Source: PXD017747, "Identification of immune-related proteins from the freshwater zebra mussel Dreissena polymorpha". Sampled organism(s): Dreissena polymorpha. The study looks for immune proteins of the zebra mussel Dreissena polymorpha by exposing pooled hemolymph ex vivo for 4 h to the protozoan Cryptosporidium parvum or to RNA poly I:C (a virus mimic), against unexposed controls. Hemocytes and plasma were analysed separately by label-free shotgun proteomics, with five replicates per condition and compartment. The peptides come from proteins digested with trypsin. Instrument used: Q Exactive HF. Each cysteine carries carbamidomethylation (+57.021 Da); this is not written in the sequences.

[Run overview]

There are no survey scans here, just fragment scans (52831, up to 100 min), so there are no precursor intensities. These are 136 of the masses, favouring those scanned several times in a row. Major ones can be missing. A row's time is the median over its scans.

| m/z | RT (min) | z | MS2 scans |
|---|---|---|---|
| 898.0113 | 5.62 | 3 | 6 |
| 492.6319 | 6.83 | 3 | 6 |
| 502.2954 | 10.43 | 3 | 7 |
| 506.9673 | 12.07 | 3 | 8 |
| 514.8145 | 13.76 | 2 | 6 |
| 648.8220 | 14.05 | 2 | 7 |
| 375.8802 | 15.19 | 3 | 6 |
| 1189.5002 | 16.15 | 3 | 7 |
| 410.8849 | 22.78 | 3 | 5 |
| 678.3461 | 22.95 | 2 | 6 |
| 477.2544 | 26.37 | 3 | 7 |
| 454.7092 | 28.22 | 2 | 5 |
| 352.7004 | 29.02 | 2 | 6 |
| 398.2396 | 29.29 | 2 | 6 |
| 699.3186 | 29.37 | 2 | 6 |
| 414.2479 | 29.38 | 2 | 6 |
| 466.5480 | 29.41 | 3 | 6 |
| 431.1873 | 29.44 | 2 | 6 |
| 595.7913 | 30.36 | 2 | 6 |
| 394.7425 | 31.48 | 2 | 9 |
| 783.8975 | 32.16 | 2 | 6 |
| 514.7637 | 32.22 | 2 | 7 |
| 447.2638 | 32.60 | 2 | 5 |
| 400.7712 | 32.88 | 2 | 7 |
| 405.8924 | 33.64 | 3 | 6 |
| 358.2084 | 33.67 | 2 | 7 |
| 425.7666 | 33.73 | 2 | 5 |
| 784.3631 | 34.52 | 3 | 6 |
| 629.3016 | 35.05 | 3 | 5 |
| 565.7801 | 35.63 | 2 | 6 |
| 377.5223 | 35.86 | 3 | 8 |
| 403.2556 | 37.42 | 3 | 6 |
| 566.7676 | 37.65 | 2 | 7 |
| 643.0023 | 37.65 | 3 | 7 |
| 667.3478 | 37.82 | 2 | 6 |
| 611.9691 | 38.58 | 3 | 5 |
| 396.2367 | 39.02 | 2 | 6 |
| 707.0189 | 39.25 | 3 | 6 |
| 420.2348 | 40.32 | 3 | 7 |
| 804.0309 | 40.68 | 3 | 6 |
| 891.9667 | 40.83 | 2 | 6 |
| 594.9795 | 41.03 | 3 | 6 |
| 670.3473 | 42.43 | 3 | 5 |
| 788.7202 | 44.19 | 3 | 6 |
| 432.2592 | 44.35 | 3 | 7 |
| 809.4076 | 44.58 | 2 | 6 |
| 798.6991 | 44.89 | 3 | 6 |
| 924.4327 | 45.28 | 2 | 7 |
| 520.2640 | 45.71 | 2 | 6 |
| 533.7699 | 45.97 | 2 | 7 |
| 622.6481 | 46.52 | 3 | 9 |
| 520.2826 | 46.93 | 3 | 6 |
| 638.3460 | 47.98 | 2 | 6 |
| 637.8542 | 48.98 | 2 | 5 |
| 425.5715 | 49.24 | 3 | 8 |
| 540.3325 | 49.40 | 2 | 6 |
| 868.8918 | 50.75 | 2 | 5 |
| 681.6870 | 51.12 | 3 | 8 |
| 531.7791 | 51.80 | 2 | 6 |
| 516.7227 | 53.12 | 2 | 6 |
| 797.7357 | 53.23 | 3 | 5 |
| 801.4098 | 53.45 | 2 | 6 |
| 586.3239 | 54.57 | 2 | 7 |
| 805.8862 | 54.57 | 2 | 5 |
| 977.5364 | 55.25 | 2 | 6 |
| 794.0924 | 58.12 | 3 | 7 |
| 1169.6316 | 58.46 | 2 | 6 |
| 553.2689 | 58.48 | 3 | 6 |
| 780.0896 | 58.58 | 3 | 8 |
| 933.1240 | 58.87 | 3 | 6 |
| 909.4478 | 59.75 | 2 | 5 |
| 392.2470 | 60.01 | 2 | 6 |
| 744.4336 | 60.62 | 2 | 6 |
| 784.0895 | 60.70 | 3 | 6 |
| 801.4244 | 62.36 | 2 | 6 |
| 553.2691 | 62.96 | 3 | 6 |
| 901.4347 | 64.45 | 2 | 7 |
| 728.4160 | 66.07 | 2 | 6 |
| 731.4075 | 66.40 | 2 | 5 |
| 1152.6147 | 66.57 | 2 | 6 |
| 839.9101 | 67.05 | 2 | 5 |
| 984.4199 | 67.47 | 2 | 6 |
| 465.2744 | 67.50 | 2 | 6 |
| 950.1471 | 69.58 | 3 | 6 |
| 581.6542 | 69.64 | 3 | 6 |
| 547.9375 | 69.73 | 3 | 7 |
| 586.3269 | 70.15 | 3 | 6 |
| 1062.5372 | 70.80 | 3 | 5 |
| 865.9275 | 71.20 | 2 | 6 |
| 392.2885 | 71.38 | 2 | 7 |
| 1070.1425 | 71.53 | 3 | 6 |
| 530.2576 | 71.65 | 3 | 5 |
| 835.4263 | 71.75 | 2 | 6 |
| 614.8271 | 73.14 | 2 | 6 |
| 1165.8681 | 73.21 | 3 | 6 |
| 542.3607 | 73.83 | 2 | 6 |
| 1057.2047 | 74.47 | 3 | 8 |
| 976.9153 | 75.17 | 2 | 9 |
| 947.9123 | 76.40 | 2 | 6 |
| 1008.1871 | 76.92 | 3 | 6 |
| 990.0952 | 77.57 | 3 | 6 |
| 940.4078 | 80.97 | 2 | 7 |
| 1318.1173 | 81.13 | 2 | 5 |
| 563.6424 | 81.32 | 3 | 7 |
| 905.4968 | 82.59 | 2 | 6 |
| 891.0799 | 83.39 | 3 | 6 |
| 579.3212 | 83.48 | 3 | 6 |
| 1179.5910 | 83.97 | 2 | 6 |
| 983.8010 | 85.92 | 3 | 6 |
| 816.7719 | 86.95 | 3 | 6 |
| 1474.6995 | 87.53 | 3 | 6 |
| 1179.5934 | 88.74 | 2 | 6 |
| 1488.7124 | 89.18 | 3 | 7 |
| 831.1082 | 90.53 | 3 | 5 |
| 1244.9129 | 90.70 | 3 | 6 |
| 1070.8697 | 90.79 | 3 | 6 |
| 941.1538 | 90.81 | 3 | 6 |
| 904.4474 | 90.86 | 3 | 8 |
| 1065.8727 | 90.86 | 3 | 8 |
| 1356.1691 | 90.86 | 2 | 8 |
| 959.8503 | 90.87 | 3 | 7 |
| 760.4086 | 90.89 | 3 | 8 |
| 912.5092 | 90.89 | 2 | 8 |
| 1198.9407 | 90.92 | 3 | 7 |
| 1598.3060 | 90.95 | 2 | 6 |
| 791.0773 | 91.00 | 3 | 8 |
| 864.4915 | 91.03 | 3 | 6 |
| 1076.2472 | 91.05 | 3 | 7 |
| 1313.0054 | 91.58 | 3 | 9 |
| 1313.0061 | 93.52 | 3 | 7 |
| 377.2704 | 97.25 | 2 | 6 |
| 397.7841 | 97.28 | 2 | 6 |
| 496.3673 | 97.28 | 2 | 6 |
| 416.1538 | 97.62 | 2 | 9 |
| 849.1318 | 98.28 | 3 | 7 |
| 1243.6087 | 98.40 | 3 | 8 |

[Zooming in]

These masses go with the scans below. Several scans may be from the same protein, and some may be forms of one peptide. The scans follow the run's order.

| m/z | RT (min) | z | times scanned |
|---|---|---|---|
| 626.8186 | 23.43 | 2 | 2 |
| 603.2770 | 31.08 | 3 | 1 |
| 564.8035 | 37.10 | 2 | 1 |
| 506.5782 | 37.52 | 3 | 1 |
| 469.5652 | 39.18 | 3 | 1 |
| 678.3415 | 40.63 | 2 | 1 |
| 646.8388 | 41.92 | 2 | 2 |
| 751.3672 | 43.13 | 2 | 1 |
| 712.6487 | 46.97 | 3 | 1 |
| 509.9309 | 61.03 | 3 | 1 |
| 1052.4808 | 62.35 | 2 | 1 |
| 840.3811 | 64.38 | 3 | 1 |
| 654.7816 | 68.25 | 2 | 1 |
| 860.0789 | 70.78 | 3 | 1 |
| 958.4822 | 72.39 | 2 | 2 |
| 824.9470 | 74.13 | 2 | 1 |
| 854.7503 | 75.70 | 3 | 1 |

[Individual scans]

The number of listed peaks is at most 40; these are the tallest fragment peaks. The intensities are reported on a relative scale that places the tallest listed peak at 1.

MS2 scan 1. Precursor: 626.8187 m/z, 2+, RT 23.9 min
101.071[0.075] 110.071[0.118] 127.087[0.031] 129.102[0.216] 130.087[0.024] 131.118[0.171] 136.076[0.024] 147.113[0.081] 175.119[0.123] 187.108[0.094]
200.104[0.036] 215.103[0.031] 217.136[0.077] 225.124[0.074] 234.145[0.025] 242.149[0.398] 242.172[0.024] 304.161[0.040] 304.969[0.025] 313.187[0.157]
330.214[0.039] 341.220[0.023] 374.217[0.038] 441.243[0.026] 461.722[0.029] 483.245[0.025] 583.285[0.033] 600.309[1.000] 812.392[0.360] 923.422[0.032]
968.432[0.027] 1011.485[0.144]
Best hit: IQAQPDPEQAR
Probability: 0.99
Peak labels: 101.071 (imm. Q) | 175.119 (y1) | 200.104 (int QA) | 225.124 (b2-NH3) | 242.149 (b2) | 313.187 (b3) | 374.217 (y3) | 441.243 (b4) | 461.722 (y8-H2O^2) | 583.285 (y5-NH3) | 600.309 (y5) | 812.392 (y7) | 923.422 (y8-NH3) | 1011.485 (y9)

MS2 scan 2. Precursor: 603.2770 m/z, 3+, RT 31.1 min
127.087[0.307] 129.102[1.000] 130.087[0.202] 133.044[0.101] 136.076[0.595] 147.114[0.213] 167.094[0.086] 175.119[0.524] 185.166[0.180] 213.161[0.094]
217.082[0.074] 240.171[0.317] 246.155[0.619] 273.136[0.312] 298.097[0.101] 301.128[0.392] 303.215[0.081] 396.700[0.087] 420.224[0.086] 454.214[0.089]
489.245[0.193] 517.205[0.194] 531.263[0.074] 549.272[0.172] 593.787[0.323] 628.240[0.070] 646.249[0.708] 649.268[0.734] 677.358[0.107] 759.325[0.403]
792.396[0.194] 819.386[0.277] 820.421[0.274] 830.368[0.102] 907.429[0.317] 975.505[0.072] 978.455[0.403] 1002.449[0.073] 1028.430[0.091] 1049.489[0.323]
Best hit: HYTDELAADDKECIK
Probability: 0.99
Peak labels: 129.102 (y1-H2O) | 130.087 (y1-NH3) | 133.044 (imm. C(cam)) | 136.076 (imm. Y) | 147.114 (y1) | 217.082 (int TD) | 273.136 (a2) | 301.128 (b2) | 396.700 (y6^2) | 420.224 (y3) | 454.214 (y7^2) | 517.205 (b4) | 531.263 (y4-H2O) | 549.272 (y4) | 628.240 (b5-H2O) | 646.249 (b5) | 677.358 (y5) | 759.325 (b6) | 792.396 (y6) | 830.368 (b7) | 907.429 (y7) | 978.455 (y8) | 1049.489 (y9)

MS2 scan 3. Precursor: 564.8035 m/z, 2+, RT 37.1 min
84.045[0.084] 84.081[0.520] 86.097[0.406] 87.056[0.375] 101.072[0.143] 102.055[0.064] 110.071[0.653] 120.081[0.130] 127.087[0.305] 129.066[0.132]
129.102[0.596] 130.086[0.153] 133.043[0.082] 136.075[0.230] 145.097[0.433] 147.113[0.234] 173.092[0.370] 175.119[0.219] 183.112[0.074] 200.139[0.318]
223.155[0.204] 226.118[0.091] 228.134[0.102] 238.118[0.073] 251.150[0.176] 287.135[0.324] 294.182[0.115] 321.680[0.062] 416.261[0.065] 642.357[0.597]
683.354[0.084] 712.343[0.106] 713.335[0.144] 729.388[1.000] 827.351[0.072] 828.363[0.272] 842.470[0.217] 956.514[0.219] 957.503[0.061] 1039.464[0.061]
Best hit: TANISPEQLR
Probability: 0.99
Peak labels: 84.045 (imm. E-H2O) | 86.097 (imm. L/I) | 87.056 (imm. N) | 101.072 (imm. Q) | 102.055 (imm. E) | 145.097 (a2) | 173.092 (b2) | 175.119 (y1) | 200.139 (int NI-CO) | 228.134 (int NI) | 287.135 (b3) | 321.680 (y5^2) | 416.261 (y3) | 642.357 (y5) | 729.388 (y6) | 842.470 (y7) | 956.514 (y8)

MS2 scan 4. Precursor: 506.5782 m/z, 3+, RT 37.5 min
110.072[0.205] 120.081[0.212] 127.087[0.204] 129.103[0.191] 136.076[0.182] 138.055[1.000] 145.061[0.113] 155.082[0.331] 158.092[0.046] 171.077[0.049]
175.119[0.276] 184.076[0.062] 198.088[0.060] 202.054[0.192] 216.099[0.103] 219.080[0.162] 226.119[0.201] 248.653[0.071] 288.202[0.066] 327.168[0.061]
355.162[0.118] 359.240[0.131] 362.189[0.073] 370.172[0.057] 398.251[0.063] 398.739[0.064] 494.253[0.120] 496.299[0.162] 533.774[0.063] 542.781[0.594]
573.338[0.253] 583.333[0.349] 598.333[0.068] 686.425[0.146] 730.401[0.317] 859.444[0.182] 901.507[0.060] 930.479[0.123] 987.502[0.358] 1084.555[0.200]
Best hit: AM(ox)SGAPGAEFSHALR
Probability: 0.99
Peak labels: 110.072 (imm. H) | 120.081 (imm. F) | 145.061 (int SG) | 155.082 (b2-CH4SO) | 158.092 (y1-NH3) | 175.119 (y1) | 198.088 (int SGA-H2O) | 216.099 (int SGA) | 219.080 (b2) | 226.119 (int GAP) | 248.653 (y4^2) | 288.202 (y2) | 355.162 (int PGAE) | 359.240 (y3) | 370.172 (b5-CH4SO) | 494.253 (y9^2) | 496.299 (y4) | 533.774 (y10-H2O^2) | 542.781 (y10^2) | 583.333 (y5) | 730.401 (y6) | 859.444 (y7) | 930.479 (y8) | 987.502 (y9) | 1084.555 (y10)

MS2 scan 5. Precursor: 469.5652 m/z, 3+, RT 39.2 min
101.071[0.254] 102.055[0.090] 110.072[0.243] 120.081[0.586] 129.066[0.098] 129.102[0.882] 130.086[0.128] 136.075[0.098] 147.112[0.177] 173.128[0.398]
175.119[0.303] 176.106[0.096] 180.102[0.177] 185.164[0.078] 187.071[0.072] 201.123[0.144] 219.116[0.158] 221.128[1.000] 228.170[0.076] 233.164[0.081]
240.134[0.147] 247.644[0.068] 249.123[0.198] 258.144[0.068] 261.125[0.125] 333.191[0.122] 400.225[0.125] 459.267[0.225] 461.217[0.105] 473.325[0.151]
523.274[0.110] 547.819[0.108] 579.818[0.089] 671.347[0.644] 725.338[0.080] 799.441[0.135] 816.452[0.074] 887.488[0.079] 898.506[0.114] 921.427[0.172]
Best hit: EGVSLSDEKEWK
Probability: 0.90
Peak labels: 102.055 (a1) | 129.102 (y1-H2O) | 130.086 (y1-NH3) | 147.112 (y1) | 187.071 (b2) | 258.144 (a3) | 333.191 (y2) | 461.217 (y7^2) | 921.427 (y7)
Looks chimeric with: TFIM(ox)VKPDGVQR (3+, m/z 469.59): 175.119 (y1) | 249.123 (b2) | 459.267 (y4) | 671.347 (y6) | 799.441 (y7) | 898.506 (y8)

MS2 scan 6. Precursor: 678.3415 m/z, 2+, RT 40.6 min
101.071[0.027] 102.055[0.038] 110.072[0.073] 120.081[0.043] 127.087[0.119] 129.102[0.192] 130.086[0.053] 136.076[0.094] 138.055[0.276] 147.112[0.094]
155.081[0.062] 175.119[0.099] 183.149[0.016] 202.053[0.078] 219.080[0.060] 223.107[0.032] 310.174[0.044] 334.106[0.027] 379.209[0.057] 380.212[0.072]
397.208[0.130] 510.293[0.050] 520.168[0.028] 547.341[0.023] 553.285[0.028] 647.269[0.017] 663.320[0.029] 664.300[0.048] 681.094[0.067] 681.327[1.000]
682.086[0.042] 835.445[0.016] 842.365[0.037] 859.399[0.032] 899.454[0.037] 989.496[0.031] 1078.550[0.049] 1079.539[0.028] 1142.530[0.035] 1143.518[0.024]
Best hit: no confident match

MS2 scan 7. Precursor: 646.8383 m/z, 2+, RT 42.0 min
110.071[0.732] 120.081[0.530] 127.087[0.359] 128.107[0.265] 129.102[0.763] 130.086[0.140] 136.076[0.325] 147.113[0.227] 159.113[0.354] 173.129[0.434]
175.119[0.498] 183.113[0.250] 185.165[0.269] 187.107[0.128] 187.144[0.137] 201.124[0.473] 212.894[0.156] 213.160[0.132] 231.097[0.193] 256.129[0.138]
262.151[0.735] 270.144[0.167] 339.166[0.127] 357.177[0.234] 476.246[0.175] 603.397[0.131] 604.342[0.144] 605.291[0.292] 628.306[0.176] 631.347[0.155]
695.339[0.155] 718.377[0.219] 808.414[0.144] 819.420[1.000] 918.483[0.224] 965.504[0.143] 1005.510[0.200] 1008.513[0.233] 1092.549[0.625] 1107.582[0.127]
Best hit: VTSSVTIEVDSR
Probability: 0.99
Peak labels: 159.113 (int SV-CO) | 173.129 (a2) | 175.119 (y1) | 183.113 (b2-H2O) | 187.107 (int SV) | 201.124 (b2) | 262.151 (y2) | 270.144 (b3-H2O) | 357.177 (b4-H2O) | 476.246 (y4) | 605.291 (y5) | 718.377 (y6) | 819.420 (y7) | 918.483 (y8) | 1005.510 (y9) | 1092.549 (y10)

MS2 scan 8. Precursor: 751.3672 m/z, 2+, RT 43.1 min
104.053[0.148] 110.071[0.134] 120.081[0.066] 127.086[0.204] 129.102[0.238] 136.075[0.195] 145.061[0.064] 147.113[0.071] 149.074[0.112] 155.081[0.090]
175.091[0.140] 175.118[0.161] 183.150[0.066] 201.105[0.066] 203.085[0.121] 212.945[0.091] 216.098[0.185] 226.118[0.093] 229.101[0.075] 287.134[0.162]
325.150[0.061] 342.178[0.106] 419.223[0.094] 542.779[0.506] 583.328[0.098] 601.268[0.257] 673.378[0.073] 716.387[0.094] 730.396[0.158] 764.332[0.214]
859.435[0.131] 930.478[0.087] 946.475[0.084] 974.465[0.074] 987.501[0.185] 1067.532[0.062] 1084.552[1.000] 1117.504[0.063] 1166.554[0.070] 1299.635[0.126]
Compared with scan 4, this peptide measures about 15.99 Da lighter. Shared peaks include that scan's y1, y5, y6, y7, y8, y9, y10 and y10^2. Moved by the same mass: that scan's b2 to 203.085.
Best hit: AMSGAPGAEFSHALR
Probability: 0.99
Peak labels: 104.053 (imm. M) | 110.071 (imm. H) | 120.081 (imm. F) | 127.086 (int PG-CO) | 145.061 (int SG) | 155.081 (int PG) | 175.091 (a2) | 175.118 (y1) | 203.085 (b2) | 216.098 (int SGA) | 226.118 (int GAP) | 542.779 (y10^2) | 583.328 (y5) | 730.396 (y6) | 859.435 (y7) | 930.478 (y8) | 987.501 (y9) | 1067.532 (y10-NH3) | 1084.552 (y10) | 1299.635 (y13)

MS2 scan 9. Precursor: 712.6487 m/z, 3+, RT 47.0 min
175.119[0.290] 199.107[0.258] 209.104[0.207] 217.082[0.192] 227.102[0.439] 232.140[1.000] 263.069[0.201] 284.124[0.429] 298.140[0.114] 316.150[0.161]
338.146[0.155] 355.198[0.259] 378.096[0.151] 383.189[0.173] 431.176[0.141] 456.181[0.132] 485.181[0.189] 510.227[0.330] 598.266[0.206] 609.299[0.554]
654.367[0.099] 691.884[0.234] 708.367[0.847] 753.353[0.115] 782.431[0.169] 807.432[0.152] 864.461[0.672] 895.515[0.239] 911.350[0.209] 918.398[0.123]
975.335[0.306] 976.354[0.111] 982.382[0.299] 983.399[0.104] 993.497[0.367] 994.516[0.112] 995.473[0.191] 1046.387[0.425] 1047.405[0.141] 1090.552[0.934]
Best hit: AHEM(ox)IDM(ox)DAPEGVVVYDGR
Probability: 0.99
Peak labels: 175.119 (y1) | 199.107 (int PE-CO) | 209.104 (b2) | 227.102 (int PE) | 232.140 (y2) | 263.069 (int DM(ox)) | 284.124 (int DAP) | 298.140 (int APE) | 338.146 (b3) | 378.096 (int DM(ox)D) | 485.181 (b4) | 510.227 (y4) | 598.266 (b5) | 609.299 (y5) | 708.367 (y6) | 807.432 (y7) | 864.461 (y8) | 911.350 (b8-CH4SO) | 993.497 (y9) | 1046.387 (b9) | 1090.552 (y10)

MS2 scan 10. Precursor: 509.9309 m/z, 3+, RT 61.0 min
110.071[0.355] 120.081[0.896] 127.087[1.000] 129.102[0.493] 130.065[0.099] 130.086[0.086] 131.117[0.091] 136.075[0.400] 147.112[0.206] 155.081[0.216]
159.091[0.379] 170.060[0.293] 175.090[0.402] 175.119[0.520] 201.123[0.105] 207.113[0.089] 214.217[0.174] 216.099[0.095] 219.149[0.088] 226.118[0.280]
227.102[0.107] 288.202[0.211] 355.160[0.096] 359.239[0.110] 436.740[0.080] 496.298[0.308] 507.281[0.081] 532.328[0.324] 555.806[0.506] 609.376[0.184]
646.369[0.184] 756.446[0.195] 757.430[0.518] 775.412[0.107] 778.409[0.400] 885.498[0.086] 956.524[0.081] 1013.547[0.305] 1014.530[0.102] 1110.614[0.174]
Best hit: AMSGAPGAEFLHALR
Probability: 0.99
Peak labels: 110.071 (imm. H) | 120.081 (imm. F) | 127.087 (int PG-CO) | 155.081 (int PG) | 175.090 (a2) | 175.119 (y1) | 216.099 (int SGA) | 226.118 (int GAP) | 288.202 (y2) | 355.160 (int PGAE) | 359.239 (y3) | 496.298 (y4) | 507.281 (y9^2) | 555.806 (y10^2) | 609.376 (y5) | 756.446 (y6) | 885.498 (y7) | 956.524 (y8) | 1013.547 (y9) | 1110.614 (y10)

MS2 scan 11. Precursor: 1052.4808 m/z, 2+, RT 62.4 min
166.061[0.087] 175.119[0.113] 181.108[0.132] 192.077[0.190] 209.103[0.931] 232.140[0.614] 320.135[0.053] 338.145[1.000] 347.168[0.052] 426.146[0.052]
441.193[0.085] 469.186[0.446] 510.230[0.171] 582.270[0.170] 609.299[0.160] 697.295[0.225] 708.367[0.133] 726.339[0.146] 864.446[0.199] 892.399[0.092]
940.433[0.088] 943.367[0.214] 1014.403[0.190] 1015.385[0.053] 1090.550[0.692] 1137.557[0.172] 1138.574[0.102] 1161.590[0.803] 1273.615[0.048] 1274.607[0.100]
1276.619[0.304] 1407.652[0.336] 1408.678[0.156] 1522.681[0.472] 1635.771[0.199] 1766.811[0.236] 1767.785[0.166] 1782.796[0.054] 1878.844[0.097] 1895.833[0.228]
Against scan 9, the neutral mass is about 31.98 Da lighter. Shared peaks include scan 9's b2, b3, y1, y2, y4, y5, y6 and y10. Moved by the same mass: scan 9's b9 to 1014.403.
Best hit: AHEMIDMDAPEGVVVYDGR
Probability: 0.99
Peak labels: 175.119 (y1) | 181.108 (a2) | 209.103 (b2) | 232.140 (y2) | 320.135 (b3-H2O) | 338.145 (b3) | 347.168 (y3) | 441.193 (a4) | 469.186 (b4) | 510.230 (y4) | 582.270 (b5) | 609.299 (y5) | 697.295 (b6) | 708.367 (y6) | 943.367 (b8) | 1014.403 (b9) | 1090.550 (y10) | 1161.590 (y11) | 1276.619 (y12) | 1407.652 (y13) | 1522.681 (y14) | 1635.771 (y15) | 1766.811 (y16) | 1895.833 (y17)

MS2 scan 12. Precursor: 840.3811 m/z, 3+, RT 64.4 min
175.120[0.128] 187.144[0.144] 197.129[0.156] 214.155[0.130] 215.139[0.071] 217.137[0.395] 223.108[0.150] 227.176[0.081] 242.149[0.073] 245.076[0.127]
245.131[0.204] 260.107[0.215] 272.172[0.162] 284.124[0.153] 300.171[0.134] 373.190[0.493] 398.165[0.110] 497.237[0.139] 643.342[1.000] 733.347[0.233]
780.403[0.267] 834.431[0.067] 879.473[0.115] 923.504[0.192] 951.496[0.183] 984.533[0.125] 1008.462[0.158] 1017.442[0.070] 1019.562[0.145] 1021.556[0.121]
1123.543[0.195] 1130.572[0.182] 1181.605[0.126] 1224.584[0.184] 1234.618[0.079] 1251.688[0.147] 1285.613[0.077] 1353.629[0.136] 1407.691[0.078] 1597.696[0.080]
Best hit: IMQLWSYDEETDEVHPGENVK
Probability: 0.99
Peak labels: 214.155 (int QL-CO) | 217.137 (a2) | 242.149 (int QL) | 245.076 (int DE) | 245.131 (b2) | 260.107 (int MQ) | 284.124 (int PGE) | 300.171 (int LW) | 373.190 (b3) | 398.165 (int PGEN) | 497.237 (int PGENV) | 643.342 (y6) | 780.403 (y7) | 879.473 (y8) | 1017.442 (y17^2) | 1123.543 (y10) | 1224.584 (y11) | 1353.629 (y12) | 1597.696 (y14)

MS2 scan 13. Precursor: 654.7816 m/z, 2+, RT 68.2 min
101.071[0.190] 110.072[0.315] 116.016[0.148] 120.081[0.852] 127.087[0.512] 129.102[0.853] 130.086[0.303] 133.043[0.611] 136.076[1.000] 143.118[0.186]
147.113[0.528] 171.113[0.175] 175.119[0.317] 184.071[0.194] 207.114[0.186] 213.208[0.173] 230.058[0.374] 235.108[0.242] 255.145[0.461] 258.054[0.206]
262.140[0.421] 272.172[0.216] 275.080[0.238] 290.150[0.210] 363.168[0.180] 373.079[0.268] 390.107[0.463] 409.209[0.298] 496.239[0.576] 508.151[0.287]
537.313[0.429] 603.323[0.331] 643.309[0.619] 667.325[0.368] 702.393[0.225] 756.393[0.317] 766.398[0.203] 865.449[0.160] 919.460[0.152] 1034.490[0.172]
Best hit: CNDYIFSFDK
Probability: 0.99
Peak labels: 120.081 (imm. F) | 129.102 (y1-H2O) | 130.086 (y1-NH3) | 133.043 (a1) | 136.076 (imm. Y) | 147.113 (y1) | 207.114 (int FS-CO) | 235.108 (int FS) | 258.054 (b2-NH3) | 262.140 (y2) | 275.080 (b2) | 373.079 (b3-NH3) | 390.107 (b3) | 409.209 (y3) | 496.239 (y4) | 643.309 (y5) | 756.393 (y6) | 919.460 (y7) | 1034.490 (y8)

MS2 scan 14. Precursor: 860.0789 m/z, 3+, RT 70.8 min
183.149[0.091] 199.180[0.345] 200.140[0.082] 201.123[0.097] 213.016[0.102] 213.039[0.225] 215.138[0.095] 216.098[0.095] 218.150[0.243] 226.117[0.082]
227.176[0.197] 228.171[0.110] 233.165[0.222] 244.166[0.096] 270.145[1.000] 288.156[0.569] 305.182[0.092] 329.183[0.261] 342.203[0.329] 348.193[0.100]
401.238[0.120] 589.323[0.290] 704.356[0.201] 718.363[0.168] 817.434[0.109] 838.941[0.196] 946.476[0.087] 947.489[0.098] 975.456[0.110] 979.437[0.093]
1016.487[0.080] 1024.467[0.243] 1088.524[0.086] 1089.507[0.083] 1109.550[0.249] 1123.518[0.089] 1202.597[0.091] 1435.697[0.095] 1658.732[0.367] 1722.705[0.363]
Best hit: SSIILDVKPWDDETNM(ox)EELEAK
Probability: 0.90
Peak labels: 199.180 (int II-CO) | 200.140 (y2-H2O) | 201.123 (y2-NH3) | 216.098 (int TN) | 218.150 (y2) | 227.176 (int II) | 228.171 (int VK) | 270.145 (b3-H2O) | 288.156 (b3) | 329.183 (y3-H2O) | 342.203 (int ILD) | 401.238 (b4) | 589.323 (y5) | 718.363 (y6) | 975.456 (y16^2) | 979.437 (y8) | 1016.487 (y9-CH4SO) | 1089.507 (y18^2) | 1202.597 (y20^2) | 1722.705 (y14)

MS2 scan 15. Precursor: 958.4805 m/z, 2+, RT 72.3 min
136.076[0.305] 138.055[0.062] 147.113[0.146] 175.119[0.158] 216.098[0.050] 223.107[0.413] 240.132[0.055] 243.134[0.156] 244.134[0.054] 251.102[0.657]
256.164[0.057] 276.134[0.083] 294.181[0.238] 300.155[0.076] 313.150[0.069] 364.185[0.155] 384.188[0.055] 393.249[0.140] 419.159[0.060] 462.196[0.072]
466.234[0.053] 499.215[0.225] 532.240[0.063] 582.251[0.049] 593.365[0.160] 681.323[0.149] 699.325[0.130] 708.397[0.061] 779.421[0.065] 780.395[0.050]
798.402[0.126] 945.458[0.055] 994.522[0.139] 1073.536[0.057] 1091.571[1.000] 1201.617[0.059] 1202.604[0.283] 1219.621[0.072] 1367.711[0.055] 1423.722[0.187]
Best hit: SYIEGFQPSQADTVVFK
Probability: 0.99
Peak labels: 136.076 (imm. Y) | 147.113 (y1) | 216.098 (int SQ) | 223.107 (a2) | 243.134 (int IE) | 251.102 (b2) | 276.134 (int FQ) | 294.181 (y2) | 300.155 (int IEG) | 313.150 (int QPS) | 364.185 (b3) | 384.188 (int PSQA) | 393.249 (y3) | 462.196 (int EGFQ) | 499.215 (int PSQAD) | 532.240 (b5-H2O) | 593.365 (y5) | 708.397 (y6) | 779.421 (y7) | 994.522 (y9) | 1091.571 (y10) | 1201.617 (y11-H2O) | 1202.604 (y11-NH3) | 1219.621 (y11) | 1423.722 (y13)

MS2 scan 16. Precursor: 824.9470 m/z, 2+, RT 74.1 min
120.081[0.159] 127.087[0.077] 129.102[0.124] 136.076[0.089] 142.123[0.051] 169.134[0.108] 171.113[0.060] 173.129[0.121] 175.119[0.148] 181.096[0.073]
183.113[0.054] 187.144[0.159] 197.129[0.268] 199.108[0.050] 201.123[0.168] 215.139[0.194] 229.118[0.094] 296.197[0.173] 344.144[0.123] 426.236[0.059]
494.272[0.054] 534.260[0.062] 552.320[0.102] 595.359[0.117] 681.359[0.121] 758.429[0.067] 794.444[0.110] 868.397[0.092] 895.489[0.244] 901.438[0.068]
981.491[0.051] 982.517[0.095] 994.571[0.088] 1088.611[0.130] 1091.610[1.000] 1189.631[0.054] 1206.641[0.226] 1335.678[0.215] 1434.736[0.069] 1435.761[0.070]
Best hit: LTVEDPVTIEYITR
Probability: 0.99
Peak labels: 136.076 (imm. Y) | 173.129 (int TV-CO) | 175.119 (y1) | 183.113 (int TV-H2O) | 187.144 (a2) | 197.129 (b2-H2O) | 201.123 (int TV) | 215.139 (b2) | 229.118 (int VE) | 296.197 (b3-H2O) | 344.144 (int VED) | 552.320 (y4) | 681.359 (y5) | 794.444 (y6) | 895.489 (y7) | 994.571 (y8) | 1091.610 (y9) | 1206.641 (y10) | 1335.678 (y11) | 1434.736 (y12)

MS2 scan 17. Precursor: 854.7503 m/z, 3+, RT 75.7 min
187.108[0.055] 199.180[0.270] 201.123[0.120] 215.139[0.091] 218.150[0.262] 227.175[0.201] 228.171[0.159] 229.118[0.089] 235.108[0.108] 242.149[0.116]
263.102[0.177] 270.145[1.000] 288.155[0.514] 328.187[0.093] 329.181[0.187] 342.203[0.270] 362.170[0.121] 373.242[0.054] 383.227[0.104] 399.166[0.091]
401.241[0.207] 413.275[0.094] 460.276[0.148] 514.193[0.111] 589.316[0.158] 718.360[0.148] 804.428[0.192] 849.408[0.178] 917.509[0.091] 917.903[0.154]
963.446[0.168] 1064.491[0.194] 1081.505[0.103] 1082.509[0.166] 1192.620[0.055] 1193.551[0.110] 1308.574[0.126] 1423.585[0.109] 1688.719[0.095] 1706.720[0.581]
Against scan 14, this peptide measures about 15.99 Da lighter. The peaks in common include that scan's b3, b4, y2, y5 and y6. Shifted by that mass, divided by the ion's charge: that scan's y8 to 963.446, y14 to 1706.720, y18^2 to 1081.505.
Best hit: SSIILDVKPWDDETNMEELEAK
Probability: 0.99
Peak labels: 199.180 (int II-CO) | 201.123 (y2-NH3) | 218.150 (y2) | 227.175 (int II) | 228.171 (int VK) | 229.118 (int LD) | 270.145 (b3-H2O) | 288.155 (b3) | 328.187 (int LDV) | 329.181 (y3-H2O) | 342.203 (int ILD) | 373.242 (a4) | 383.227 (b4-H2O) | 399.166 (int PWD) | 401.241 (b4) | 460.276 (y4) | 514.193 (int PWDD) | 589.316 (y5) | 718.360 (y6) | 849.408 (y7) | 917.903 (y15^2) | 963.446 (y8) | 1064.491 (y9) | 1081.505 (y18^2) | 1193.551 (y10) | 1308.574 (y11) | 1423.585 (y12) | 1688.719 (y14-H2O) | 1706.720 (y14)

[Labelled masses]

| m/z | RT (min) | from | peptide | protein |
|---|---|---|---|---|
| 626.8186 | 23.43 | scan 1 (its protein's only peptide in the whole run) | IQAQPDPEQAR | Dehydrogenase/reductase SDR family member 6 (A0A9D4CWX6) (rests on one peptide) |
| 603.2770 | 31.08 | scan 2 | HYTDELAADDKECIK | Proteasome subunit alpha type (A0A9D3Z5F4) |
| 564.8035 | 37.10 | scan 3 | TANISPEQLR | arginine--tRNA ligase (A0A9D4QKG4) |
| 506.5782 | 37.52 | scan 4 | AM(ox)SGAPGAEFSHALR | a variant or close relative of Elongation factor 1-beta (A0A9D4DBS4) |
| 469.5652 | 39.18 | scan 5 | EGVSLSDEKEWK | arginine--tRNA ligase (A0A9D4QKG4) |
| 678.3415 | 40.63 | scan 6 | unlabelled | - |
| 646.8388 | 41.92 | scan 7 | VTSSVTIEVDSR | Uncharacterized protein (A0A9D4R041) |
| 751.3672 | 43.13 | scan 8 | AMSGAPGAEFSHALR | a variant or close relative of Elongation factor 1-beta (A0A9D4DBS4) |
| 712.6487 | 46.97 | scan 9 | AHEM(ox)IDM(ox)DAPEGVVVYDGR | Uncharacterized protein (A0A9D4R041) |
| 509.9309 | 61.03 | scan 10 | AMSGAPGAEFLHALR | Elongation factor 1-beta (A0A9D4DBS4) |
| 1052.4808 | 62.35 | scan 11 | AHEMIDMDAPEGVVVYDGR | Uncharacterized protein (A0A9D4R041) |
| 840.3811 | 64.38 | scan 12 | IMQLWSYDEETDEVHPGENVK | Tr-type G domain-containing protein (A0A9D4DE13) |
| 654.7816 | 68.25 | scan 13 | CNDYIFSFDK | arginine--tRNA ligase (A0A9D4QKG4) |
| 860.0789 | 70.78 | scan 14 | SSIILDVKPWDDETNM(ox)EELEAK | Elongation factor 1-beta (A0A9D4DBS4) |
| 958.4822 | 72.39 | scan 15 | SYIEGFQPSQADTVVFK | Elongation factor 1-beta (A0A9D4DBS4) |
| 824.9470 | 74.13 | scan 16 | LTVEDPVTIEYITR | Proteasome subunit alpha type (A0A9D3Z5F4) |
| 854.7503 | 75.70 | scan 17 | SSIILDVKPWDDETNMEELEAK | Elongation factor 1-beta (A0A9D4DBS4) |

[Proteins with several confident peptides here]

- Scans 2 and 16: 2 peptides of Proteasome subunit alpha type (DPMN_070505, A0A9D3Z5F4). These scans cover residues 98-111 and 175-189 of its 250 residues.
- Scans 3, 5 and 13: 3 peptides of arginine--tRNA ligase (DPMN_108006, A0A9D4QKG4). These scans cover residues 572-581, 606-615 and 621-632 of its 719 residues.
- Scans 4, 8, 10, 14, 15 and 17: 4 peptides of Elongation factor 1-beta (DPMN_048527, A0A9D4DBS4) or of its close relatives.
- Scans 7, 9 and 11: 2 peptides of Uncharacterized protein (DPMN_091589, A0A9D4R041). These scans cover residues 714-732 and 779-790 of its 910 residues.